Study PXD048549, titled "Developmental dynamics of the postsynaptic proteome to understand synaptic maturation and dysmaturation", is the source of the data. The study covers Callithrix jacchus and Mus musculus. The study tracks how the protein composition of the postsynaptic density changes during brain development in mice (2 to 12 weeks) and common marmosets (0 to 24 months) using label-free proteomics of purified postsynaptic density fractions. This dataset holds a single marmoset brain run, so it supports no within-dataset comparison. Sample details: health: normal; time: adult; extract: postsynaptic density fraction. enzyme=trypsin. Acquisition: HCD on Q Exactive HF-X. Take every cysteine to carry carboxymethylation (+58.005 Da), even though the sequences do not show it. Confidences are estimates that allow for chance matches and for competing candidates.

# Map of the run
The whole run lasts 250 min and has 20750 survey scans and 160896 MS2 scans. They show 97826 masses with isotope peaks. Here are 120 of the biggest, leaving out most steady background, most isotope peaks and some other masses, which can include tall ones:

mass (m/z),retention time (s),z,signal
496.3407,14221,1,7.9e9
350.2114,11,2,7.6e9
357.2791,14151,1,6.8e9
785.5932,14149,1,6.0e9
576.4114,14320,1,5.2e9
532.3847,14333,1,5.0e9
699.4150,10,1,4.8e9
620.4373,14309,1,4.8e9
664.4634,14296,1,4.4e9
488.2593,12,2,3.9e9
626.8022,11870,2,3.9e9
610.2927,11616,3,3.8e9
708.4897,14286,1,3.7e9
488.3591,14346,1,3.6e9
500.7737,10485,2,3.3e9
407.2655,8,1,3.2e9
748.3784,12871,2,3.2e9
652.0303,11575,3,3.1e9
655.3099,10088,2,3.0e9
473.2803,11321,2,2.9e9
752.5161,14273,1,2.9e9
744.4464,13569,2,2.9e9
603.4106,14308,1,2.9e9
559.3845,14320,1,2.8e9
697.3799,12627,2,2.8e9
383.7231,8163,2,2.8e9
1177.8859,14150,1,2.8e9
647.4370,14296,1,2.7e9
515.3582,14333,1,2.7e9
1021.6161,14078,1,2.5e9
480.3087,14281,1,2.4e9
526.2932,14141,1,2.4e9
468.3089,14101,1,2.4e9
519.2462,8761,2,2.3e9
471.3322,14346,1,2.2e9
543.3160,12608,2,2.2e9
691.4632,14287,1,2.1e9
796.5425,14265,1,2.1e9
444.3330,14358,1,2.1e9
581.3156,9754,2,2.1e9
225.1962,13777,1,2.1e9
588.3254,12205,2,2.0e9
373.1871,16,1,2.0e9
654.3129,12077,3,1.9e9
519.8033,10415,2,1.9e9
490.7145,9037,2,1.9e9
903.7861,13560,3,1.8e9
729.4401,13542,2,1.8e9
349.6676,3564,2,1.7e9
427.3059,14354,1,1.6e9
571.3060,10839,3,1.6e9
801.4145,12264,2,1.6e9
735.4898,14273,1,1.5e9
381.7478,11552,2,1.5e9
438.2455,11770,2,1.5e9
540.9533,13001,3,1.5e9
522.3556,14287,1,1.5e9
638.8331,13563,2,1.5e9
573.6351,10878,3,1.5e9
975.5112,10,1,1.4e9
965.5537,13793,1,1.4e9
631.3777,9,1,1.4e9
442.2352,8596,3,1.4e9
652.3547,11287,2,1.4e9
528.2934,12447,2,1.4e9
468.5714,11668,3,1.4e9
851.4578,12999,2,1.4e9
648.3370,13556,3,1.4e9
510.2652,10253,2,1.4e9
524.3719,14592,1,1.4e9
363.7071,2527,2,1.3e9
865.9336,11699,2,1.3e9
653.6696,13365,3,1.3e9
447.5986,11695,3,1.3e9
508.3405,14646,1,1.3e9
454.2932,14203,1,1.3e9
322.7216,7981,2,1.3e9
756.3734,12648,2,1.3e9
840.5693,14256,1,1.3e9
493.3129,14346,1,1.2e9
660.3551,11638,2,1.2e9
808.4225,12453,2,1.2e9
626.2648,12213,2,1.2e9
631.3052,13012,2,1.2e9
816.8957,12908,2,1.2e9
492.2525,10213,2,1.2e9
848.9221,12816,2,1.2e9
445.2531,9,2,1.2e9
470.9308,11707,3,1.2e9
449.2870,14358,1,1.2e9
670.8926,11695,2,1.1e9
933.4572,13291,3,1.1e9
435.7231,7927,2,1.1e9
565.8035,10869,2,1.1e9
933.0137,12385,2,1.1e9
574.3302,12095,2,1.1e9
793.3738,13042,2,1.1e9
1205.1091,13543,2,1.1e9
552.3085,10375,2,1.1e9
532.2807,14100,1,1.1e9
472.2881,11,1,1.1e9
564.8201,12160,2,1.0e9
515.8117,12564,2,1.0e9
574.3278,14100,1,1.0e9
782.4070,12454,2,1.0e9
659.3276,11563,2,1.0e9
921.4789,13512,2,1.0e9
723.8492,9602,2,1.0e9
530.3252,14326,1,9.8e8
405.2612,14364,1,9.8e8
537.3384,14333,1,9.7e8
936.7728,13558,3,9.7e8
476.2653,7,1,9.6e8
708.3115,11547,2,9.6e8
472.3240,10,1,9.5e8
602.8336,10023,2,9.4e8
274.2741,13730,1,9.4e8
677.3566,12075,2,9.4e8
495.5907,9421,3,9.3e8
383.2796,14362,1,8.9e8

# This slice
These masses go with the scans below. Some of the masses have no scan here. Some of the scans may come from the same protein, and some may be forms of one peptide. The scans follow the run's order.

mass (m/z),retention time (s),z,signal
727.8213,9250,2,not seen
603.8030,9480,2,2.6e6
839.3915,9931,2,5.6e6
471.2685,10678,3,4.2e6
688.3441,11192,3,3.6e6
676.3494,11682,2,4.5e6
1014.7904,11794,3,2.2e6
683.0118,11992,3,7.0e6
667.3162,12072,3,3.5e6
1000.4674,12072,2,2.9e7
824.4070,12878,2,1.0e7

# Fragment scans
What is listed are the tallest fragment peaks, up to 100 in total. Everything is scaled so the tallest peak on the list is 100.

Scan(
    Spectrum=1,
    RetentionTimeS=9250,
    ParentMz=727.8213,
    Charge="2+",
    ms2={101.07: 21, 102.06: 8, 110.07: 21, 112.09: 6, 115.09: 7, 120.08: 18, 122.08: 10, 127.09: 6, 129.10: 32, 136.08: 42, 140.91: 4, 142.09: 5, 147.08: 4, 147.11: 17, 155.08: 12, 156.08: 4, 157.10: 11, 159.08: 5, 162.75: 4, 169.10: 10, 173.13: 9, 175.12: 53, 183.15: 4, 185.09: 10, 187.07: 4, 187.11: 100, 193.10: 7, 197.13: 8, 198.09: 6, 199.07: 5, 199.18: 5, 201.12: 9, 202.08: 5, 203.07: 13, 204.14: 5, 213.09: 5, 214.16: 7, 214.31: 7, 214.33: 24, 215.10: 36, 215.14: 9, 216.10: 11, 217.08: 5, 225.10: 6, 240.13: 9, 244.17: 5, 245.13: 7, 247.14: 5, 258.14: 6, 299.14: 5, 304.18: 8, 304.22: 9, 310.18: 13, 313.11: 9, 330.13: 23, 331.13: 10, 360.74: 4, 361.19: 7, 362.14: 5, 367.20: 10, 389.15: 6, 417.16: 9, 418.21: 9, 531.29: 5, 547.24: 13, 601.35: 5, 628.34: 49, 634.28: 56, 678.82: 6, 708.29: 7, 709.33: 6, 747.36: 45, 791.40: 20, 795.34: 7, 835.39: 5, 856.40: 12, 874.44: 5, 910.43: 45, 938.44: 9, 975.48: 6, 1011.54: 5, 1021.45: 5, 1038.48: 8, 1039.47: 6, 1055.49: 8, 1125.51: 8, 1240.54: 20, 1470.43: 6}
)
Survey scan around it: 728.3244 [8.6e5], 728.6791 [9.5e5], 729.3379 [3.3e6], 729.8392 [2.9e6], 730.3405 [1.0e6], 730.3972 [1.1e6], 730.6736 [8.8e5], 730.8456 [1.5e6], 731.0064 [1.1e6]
Ranked matches: {"DVDSQYLSEQDR": 0.99}
From: Regulating synaptic membrane exocytosis 1 (RIMS1, A0A5F4W7R0)
Labelled peaks: 101.07: Q immonium; 102.06: E immonium; 112.09: R-NH3 immonium; 136.08: Y immonium; 173.13: LS-CO internal; 175.12: y1; 187.11: a2; 198.09: SQ-H2O internal; 199.07: SE-H2O internal; 201.12: LS internal; 203.07: DS internal; 215.10: b2; 216.10: SQ internal; 217.08: SE internal; 313.11: DSQ-H2O internal; 330.13: b3; 331.13: DSQ internal; 417.16: b4; 418.21: y3; 547.24: y4; 634.28: y5; 708.29: b6; 747.36: y6; 910.43: y7; 1021.45: y8-NH3; 1038.48: y8; 1125.51: y9; 1240.54: y10

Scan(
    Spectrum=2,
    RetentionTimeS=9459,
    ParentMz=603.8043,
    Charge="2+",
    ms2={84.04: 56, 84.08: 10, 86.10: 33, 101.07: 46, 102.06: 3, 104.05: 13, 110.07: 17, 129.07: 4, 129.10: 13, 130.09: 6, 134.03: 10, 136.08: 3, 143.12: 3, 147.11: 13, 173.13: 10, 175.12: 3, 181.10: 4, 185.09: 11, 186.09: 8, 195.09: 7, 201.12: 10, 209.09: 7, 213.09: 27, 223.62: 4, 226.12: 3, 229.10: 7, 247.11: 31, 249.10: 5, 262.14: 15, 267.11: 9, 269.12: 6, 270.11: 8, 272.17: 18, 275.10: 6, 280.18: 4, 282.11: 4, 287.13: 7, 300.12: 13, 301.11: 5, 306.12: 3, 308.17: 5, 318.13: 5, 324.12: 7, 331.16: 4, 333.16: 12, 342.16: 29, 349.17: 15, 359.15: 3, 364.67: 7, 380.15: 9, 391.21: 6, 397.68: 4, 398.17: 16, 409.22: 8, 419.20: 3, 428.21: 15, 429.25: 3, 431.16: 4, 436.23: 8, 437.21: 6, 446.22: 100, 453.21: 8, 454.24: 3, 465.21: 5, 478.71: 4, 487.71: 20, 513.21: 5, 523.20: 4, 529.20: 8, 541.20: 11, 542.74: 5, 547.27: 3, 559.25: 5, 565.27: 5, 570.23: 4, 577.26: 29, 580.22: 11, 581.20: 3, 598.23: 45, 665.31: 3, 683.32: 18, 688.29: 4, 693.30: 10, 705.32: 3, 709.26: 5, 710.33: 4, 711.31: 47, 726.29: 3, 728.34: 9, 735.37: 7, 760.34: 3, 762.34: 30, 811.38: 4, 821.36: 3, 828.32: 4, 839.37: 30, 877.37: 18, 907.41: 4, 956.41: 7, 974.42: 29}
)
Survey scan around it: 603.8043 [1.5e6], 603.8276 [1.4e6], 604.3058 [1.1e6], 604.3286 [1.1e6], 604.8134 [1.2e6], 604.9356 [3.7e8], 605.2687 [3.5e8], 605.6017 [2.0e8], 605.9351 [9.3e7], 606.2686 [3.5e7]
Ranked matches: {"SLVFDESPQGK": 0.50}
From: Regulating synaptic membrane exocytosis 1 (RIMS1, A0A5F4W7R0), if the peptide is right
Labelled peaks: 84.04: E-H2O immonium; 84.08: K-NH3 immonium; 86.10: L/I immonium; 101.07: Q immonium; 102.06: E immonium; 129.10: y1-H2O; 130.09: y1-NH3; 147.11: y1; 173.13: a2; 201.12: b2; 429.25: y4; 760.34: y7; 907.41: y8

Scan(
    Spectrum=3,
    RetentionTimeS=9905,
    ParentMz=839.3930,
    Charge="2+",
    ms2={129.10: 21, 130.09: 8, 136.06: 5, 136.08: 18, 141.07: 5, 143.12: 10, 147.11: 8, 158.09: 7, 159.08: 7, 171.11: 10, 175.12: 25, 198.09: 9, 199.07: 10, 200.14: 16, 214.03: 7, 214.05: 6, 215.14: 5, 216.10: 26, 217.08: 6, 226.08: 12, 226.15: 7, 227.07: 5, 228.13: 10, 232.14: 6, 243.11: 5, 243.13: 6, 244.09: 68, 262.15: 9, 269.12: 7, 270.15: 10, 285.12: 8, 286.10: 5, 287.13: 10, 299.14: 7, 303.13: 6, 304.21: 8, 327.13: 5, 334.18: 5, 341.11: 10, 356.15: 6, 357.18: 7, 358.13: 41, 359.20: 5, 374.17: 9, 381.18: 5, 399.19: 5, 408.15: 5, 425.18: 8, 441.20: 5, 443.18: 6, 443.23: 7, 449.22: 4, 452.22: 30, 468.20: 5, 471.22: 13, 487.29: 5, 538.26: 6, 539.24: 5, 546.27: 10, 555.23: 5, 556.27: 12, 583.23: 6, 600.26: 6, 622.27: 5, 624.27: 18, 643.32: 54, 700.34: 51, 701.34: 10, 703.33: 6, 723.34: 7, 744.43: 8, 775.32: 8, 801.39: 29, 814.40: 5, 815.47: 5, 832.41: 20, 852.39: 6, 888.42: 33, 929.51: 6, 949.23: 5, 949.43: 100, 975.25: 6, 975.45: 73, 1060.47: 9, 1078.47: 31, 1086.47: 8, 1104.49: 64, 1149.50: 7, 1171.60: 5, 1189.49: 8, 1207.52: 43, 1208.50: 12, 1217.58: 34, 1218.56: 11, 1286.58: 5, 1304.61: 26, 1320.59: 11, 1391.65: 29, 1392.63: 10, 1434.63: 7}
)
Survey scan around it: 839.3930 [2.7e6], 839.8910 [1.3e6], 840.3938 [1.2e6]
Ranked matches: {"ASQSSLESSTGPPCIR": 0.99}
From: Regulating synaptic membrane exocytosis 1 (RIMS1, A0A5F4W7R0)
Labelled peaks: 141.07: b2-H2O; 158.09: y1-NH3; 159.08: b2; 175.12: y1; 269.12: b3-H2O; 285.12: SQS-H2O internal; 287.13: b3; 303.13: SQS internal; 356.15: b4-H2O; 374.17: b4; 449.22: y3; 546.27: y4; 556.27: b6-H2O; 643.32: y5; 700.34: y6; 703.33: b7; 801.39: y7; 888.42: y8; 975.45: y9; 1104.49: y10; 1217.58: y11; 1304.61: y12; 1391.65: y13

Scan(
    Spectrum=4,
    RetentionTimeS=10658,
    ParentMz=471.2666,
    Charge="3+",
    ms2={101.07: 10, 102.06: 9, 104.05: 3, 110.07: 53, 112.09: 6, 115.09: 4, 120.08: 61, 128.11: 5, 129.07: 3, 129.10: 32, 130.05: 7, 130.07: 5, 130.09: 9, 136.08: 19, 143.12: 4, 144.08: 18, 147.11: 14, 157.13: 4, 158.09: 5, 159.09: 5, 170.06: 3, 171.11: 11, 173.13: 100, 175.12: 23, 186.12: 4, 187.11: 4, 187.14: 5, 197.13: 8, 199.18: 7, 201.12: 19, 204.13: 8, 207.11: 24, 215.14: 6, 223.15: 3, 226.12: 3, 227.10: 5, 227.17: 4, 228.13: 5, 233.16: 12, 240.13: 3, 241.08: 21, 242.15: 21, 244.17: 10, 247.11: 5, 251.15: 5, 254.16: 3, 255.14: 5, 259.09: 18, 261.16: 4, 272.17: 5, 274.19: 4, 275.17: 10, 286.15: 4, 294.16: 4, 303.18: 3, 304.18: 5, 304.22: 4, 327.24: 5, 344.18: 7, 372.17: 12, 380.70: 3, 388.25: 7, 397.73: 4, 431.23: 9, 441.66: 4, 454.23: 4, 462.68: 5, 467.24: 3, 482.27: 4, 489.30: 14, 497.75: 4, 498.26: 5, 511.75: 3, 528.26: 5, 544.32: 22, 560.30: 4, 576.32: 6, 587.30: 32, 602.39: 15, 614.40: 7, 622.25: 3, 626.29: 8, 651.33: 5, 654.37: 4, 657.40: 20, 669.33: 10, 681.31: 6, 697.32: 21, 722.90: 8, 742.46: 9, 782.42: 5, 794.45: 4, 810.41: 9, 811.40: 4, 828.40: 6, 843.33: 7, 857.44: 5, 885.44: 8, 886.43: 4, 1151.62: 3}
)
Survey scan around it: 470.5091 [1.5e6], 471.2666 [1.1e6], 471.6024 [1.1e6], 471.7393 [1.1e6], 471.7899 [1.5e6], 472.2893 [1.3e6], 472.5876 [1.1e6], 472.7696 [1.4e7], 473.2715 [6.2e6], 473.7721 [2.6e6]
Ranked matches: {"RPGEEGAILTLAGK": 0.90}
From: Mitochondrial import receptor subunit TOM40B (Tomm40l, Q9CZR3, Mus musculus)
Labelled peaks: 102.06: E immonium; 112.09: R-NH3 immonium; 129.10: y1-H2O; 130.09: y1-NH3; 147.11: y1; 186.12: y2-H2O; 187.11: y2-NH3; 204.13: y2; 254.16: b2; 275.17: y3; 294.16: b3-NH3; 388.25: y4; 489.30: y5; 602.39: y6; 626.29: b6; 669.33: a7; 697.32: b7; 782.42: a8; 810.41: b8

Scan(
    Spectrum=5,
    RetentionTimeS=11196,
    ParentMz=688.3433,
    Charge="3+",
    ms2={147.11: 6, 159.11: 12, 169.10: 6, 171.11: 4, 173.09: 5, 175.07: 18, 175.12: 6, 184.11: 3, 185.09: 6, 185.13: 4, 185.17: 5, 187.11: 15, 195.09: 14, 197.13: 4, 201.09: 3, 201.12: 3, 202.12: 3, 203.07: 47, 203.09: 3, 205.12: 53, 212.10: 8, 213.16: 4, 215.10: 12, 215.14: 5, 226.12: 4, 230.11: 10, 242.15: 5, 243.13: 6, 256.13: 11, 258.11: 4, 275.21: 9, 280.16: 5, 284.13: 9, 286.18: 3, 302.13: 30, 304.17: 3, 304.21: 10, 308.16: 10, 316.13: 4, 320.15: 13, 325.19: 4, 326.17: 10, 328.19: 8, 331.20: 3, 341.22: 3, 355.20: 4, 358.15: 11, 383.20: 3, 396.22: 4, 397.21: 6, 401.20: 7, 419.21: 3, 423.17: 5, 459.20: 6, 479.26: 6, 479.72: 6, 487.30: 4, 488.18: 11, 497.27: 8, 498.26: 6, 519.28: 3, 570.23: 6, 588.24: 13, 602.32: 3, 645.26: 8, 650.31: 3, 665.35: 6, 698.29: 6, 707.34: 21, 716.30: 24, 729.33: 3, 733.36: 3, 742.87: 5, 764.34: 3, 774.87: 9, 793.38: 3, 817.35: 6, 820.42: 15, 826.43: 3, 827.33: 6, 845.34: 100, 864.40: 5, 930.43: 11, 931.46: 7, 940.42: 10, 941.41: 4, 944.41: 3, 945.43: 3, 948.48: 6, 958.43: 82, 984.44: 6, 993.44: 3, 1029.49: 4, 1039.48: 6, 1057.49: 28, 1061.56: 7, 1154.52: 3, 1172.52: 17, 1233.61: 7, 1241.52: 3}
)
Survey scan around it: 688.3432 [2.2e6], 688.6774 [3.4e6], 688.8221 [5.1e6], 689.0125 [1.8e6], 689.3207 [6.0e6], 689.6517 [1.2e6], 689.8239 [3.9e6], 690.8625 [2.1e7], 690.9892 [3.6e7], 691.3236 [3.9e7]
Ranked matches: {"QTLATPAM[Oxidation]GDIQIGMEDKK": 0.99}
From: Regulating synaptic membrane exocytosis 1 (RIMS1, A0A5F4W7R0)
Labelled peaks: 147.11: y1; 187.11: y3-NH3 2+; 202.12: a2; 212.10: b2-H2O; 230.11: b2; 275.21: y2; 325.19: b3-H2O; 326.17: b3-NH3; 396.22: b4-H2O; 397.21: b4-NH3; 497.27: b5-H2O; 498.26: b5-NH3; 519.28: y4; 650.31: y5; 665.35: b7-H2O; 707.34: y6; 742.87: y14-CH4SO 2+; 774.87: y14 2+; 820.42: y7; 931.46: y8-NH3; 948.48: y8; 984.44: b10-H2O; 1061.56: y9; 1233.61: y11

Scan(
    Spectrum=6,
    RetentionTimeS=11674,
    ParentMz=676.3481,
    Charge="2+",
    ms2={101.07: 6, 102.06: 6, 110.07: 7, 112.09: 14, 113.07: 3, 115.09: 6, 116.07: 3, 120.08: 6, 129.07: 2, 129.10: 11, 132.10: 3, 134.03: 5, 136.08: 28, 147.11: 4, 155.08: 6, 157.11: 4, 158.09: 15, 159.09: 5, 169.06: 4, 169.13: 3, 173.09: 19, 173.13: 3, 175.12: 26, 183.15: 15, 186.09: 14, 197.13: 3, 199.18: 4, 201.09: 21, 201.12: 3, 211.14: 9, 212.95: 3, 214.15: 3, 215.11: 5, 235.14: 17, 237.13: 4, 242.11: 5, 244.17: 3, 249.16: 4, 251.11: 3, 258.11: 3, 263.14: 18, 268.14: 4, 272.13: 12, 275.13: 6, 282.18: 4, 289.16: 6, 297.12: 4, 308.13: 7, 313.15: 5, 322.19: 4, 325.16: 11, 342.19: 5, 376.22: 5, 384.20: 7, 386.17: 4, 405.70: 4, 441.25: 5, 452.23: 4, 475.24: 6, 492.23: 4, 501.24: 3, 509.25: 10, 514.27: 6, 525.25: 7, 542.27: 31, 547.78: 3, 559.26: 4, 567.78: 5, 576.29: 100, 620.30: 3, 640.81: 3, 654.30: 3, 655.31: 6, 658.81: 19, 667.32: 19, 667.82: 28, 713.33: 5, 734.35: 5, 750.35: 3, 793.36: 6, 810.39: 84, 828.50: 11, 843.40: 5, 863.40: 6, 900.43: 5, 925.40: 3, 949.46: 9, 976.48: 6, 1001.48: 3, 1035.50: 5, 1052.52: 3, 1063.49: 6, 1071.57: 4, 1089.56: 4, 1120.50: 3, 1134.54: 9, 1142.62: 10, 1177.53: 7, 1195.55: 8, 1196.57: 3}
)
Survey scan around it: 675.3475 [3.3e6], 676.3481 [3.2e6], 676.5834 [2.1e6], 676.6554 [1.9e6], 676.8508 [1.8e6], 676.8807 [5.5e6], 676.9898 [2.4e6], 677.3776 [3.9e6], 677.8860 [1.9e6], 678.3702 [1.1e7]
Ranked matches: {"VYLLENGACIAK": 0.85, "VYLLENGACLAK": 0.05}
From: Regulating synaptic membrane exocytosis 1 (RIMS1, A0A5F4W7R0)
Labelled peaks under the best match: 102.06: E immonium; 129.10: y1-H2O; 136.08: Y immonium; 147.11: y1; 235.14: a2; 263.14: b2; 376.22: b3; 620.30: y6; 734.35: y7; 863.40: y8; 976.48: y9; 1089.56: y10; 1134.54: b10

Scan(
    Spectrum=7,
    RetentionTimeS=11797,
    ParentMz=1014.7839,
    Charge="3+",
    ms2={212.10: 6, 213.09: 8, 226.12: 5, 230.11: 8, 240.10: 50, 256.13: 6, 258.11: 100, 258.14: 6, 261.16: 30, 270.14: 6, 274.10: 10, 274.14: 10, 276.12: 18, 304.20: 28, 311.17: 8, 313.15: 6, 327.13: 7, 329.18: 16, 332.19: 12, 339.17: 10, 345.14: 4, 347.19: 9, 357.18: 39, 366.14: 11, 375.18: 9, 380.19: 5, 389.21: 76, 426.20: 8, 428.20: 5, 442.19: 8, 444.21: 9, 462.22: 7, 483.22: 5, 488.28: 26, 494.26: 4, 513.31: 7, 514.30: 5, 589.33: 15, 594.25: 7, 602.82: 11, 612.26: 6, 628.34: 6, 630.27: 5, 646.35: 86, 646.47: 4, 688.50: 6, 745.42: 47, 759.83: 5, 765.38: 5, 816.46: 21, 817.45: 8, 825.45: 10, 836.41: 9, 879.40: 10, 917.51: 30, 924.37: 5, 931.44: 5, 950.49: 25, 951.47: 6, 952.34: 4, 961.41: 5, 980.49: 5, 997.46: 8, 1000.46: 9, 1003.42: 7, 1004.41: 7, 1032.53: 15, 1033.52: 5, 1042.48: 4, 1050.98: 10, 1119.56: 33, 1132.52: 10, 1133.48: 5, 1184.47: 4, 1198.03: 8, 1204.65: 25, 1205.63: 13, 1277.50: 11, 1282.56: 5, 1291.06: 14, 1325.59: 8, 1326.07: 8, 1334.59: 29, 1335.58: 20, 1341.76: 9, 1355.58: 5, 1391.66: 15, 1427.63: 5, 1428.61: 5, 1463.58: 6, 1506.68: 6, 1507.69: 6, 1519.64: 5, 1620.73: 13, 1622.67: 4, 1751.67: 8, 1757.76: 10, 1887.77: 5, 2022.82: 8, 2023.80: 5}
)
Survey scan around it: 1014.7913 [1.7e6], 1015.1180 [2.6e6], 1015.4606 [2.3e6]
Ranked matches: {"STSVSGEMYTLEHNDGSQSDTAVGTVGAGGK": 0.90}
From: Regulating synaptic membrane exocytosis 1 (RIMS1, A0A5F4W7R0)
Labelled peaks: 256.13: SVS-H2O internal; 258.11: b3-H2O; 261.16: y3; 274.10: SGE internal; 274.14: SVS internal; 276.12: b3; 329.18: TAVG internal; 332.19: y4; 347.19: a4; 357.18: b4-H2O; 375.18: b4; 380.19: LEH internal; 389.21: y5; 444.21: b5-H2O; 462.22: b5; 488.28: y6; 589.33: y7; 628.34: y8-H2O; 630.27: b7-H2O; 646.35: y8; 745.42: y9; 759.83: b14-H2O 2+; 816.46: y10; 879.40: y19 2+; 917.51: y11; 924.37: b9-H2O; 1000.46: y21 2+; 1032.53: y12; 1042.48: y22-NH3 2+; 1050.98: y22 2+; 1119.56: y13; 1132.52: y23 2+; 1198.03: y24 2+; 1282.56: y26-NH3 2+; 1291.06: y26 2+; 1325.59: y27-H2O 2+; 1326.07: y27-NH3 2+; 1334.59: y27 2+; 1391.66: y16; 1427.63: y29 2+; 1506.68: y17; 1507.69: y17 iso1; 1519.64: b14-NH3; 1620.73: y18

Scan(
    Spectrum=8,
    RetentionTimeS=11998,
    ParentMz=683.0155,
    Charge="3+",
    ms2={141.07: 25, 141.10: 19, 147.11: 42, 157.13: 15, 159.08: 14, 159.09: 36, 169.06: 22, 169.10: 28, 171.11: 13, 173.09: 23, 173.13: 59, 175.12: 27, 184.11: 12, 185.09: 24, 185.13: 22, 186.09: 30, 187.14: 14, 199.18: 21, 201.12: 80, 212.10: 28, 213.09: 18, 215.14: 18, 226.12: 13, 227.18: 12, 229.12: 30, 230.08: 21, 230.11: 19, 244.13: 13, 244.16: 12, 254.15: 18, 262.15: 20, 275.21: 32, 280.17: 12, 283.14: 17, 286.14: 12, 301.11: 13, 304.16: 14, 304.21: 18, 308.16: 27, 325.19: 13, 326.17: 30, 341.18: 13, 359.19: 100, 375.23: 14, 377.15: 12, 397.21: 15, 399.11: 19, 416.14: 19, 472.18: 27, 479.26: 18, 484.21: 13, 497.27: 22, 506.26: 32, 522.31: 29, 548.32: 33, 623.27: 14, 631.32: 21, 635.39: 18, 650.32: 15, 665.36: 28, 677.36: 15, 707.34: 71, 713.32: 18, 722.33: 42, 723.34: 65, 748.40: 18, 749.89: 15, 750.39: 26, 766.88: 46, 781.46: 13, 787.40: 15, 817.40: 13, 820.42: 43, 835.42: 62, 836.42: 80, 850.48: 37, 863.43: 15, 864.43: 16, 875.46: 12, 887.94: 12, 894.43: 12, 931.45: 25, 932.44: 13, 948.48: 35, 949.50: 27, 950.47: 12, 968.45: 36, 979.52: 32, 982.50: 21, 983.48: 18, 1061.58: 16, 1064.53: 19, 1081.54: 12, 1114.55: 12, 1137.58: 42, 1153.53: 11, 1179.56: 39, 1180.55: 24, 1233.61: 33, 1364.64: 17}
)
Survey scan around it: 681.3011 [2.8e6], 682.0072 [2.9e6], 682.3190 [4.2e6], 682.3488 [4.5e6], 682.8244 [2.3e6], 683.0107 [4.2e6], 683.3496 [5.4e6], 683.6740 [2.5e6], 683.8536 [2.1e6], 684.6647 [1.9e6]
Against scan 5, the neutral mass is about 15.98 Da lighter. Recurring here: that scan's b2, y1, y2, y5, y6, y7, y8 and y11. Shifted by that mass, divided by the ion's charge: scan 5's y14 2+ to 766.88.
Ranked matches: {"QTLATPAMGDIQIGMEDKK": 0.90}
From: Regulating synaptic membrane exocytosis 1 (RIMS1, A0A5F4W7R0)
Labelled peaks: 147.11: y1; 212.10: b2-H2O; 213.09: b2-NH3; 230.11: b2; 275.21: y2; 286.14: GDI internal; 325.19: b3-H2O; 326.17: b3-NH3; 341.18: ATPA internal; 397.21: b4-NH3; 472.18: PAMGD internal; 497.27: b5-H2O; 650.32: y5; 665.36: b7-H2O; 707.34: y6; 766.88: y14 2+; 817.40: y15 2+; 820.42: y7; 931.45: y8-NH3; 948.48: y8; 968.45: b10-H2O; 1233.61: y11; 1364.64: y12

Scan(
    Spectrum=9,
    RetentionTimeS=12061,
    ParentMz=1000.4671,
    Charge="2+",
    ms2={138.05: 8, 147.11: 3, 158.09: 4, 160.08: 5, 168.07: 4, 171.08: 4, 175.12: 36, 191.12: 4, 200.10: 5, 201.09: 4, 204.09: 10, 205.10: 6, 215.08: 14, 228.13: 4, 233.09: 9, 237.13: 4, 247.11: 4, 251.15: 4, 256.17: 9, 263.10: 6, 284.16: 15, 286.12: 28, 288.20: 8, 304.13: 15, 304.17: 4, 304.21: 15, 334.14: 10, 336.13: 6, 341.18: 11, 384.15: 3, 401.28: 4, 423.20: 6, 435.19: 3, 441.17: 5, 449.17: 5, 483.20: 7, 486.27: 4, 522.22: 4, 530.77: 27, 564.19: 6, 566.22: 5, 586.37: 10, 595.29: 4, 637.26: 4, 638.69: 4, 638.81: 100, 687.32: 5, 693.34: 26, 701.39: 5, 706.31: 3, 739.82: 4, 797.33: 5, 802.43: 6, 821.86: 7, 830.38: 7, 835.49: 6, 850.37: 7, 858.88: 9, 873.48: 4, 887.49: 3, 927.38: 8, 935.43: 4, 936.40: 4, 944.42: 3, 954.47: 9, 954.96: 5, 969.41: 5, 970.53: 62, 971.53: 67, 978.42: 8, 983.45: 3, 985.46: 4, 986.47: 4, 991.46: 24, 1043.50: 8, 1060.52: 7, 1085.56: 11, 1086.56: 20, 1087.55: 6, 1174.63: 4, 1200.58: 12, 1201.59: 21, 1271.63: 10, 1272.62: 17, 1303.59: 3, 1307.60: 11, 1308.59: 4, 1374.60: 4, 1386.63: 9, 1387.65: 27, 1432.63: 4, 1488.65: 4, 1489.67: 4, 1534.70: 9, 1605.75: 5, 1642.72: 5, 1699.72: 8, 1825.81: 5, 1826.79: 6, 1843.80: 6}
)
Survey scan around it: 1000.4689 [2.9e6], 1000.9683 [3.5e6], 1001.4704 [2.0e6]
Ranked matches: {"[Acetyl]-AGLGPGGGDSEGGPRPLFCR": 0.99}
From: Protein kinase C (PRKCG, F6W4P5)
Labelled peaks: 158.09: y1-NH3; 171.08: b2; 175.12: y1; 228.13: GLG internal; 256.17: a3; 284.16: b3; 336.13: y2; 341.18: b4; 384.15: PGGGD internal; 483.20: y3; 595.29: y10 2+; 638.81: y11 2+; 687.32: y12-H2O 2+; 693.34: y5; 706.31: b9-H2O; 821.86: y16-NH3 2+; 830.38: y16 2+; 850.37: y17-NH3 2+; 858.88: y17 2+; 935.43: y19-NH3 2+; 986.47: y8-NH3; 991.46: precursor-H2O 2+; 1043.50: y9-NH3; 1060.52: y9; 1307.60: b15; 1374.60: y12-NH3; 1386.63: b16-H2O; 1488.65: y14-NH3; 1642.72: y16-NH3; 1699.72: y17-NH3; 1825.81: b19

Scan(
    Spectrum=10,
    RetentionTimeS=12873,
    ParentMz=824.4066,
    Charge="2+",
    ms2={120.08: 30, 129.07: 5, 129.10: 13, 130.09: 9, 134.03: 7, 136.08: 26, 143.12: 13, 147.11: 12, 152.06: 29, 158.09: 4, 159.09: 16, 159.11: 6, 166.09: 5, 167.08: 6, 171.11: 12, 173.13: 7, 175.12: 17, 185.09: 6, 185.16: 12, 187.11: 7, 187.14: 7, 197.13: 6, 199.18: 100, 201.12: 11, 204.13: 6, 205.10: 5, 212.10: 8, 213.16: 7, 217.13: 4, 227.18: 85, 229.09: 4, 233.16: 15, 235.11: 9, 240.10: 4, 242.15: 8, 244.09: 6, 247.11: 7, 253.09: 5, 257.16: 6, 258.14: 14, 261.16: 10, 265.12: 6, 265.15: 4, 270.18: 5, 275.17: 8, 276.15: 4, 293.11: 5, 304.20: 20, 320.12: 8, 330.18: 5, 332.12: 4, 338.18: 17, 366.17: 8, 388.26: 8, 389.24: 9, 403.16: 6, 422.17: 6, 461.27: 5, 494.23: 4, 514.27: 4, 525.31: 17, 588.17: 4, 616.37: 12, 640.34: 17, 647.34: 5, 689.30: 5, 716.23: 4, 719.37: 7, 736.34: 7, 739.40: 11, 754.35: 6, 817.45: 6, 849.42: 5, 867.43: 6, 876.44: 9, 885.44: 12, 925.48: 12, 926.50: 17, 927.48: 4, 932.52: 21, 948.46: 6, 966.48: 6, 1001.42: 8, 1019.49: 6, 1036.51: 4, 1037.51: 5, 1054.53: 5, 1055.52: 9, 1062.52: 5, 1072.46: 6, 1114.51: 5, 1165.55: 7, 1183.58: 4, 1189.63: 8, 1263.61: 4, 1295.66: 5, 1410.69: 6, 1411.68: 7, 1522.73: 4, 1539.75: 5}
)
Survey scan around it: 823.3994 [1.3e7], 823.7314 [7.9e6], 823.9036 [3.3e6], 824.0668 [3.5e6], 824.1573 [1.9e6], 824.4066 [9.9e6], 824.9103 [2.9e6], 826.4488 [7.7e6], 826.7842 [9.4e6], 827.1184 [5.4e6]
Ranked matches: {"GLVDSNWCVGAVLEK": 0.90}
From: Mitochondrial import receptor subunit TOM40B (Tomm40l, Q9CZR3, Mus musculus)
Labelled peaks: 129.10: y1-H2O; 130.09: y1-NH3; 143.12: a2; 147.11: y1; 159.09: W immonium; 171.11: b2; 258.14: y2-H2O; 270.18: b3; 276.15: y2; 389.24: y3; 616.37: y6; 754.35: b7-H2O; 876.44: y8; 1062.52: y9; 1072.46: b10-NH3; 1263.61: y11

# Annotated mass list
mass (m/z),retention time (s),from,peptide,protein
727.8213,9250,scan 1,DVDSQYLSEQDR,RIMS1
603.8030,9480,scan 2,SLVFDESPQGK (only a guess),"RIMS1, if the peptide is right"
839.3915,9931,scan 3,ASQSSLESSTGPPCIR,RIMS1
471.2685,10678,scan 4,RPGEEGAILTLAGK,Tomm40l
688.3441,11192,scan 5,QTLATPAM[Oxidation]GDIQIGMEDKK,RIMS1
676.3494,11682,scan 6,VYLLENGACIAK,RIMS1
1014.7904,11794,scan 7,STSVSGEMYTLEHNDGSQSDTAVGTVGAGGK,RIMS1
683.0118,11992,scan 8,QTLATPAMGDIQIGMEDKK,RIMS1
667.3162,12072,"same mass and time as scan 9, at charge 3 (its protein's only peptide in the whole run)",[Acetyl]-AGLGPGGGDSEGGPRPLFCR,PRKCG (rests on one peptide)
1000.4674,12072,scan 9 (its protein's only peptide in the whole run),[Acetyl]-AGLGPGGGDSEGGPRPLFCR,PRKCG (rests on one peptide)
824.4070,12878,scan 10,GLVDSNWCVGAVLEK,Tomm40l

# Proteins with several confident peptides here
- Scans 1, 3, 5, 6, 7 and 8: 5 peptides of Regulating synaptic membrane exocytosis 1 (RIMS1, A0A5F4W7R0). These scans cover residues 1009-1020, 1257-1287, 1391-1409, 1438-1449 and 1535-1550 of its 1550 residues. Scan 2 may belong here too.
- Scans 4 and 10: 2 peptides of Mitochondrial import receptor subunit TOM40B (Tomm40l, Q9CZR3, Mus musculus). These scans cover residues 187-200 and 263-277 of its 308 residues.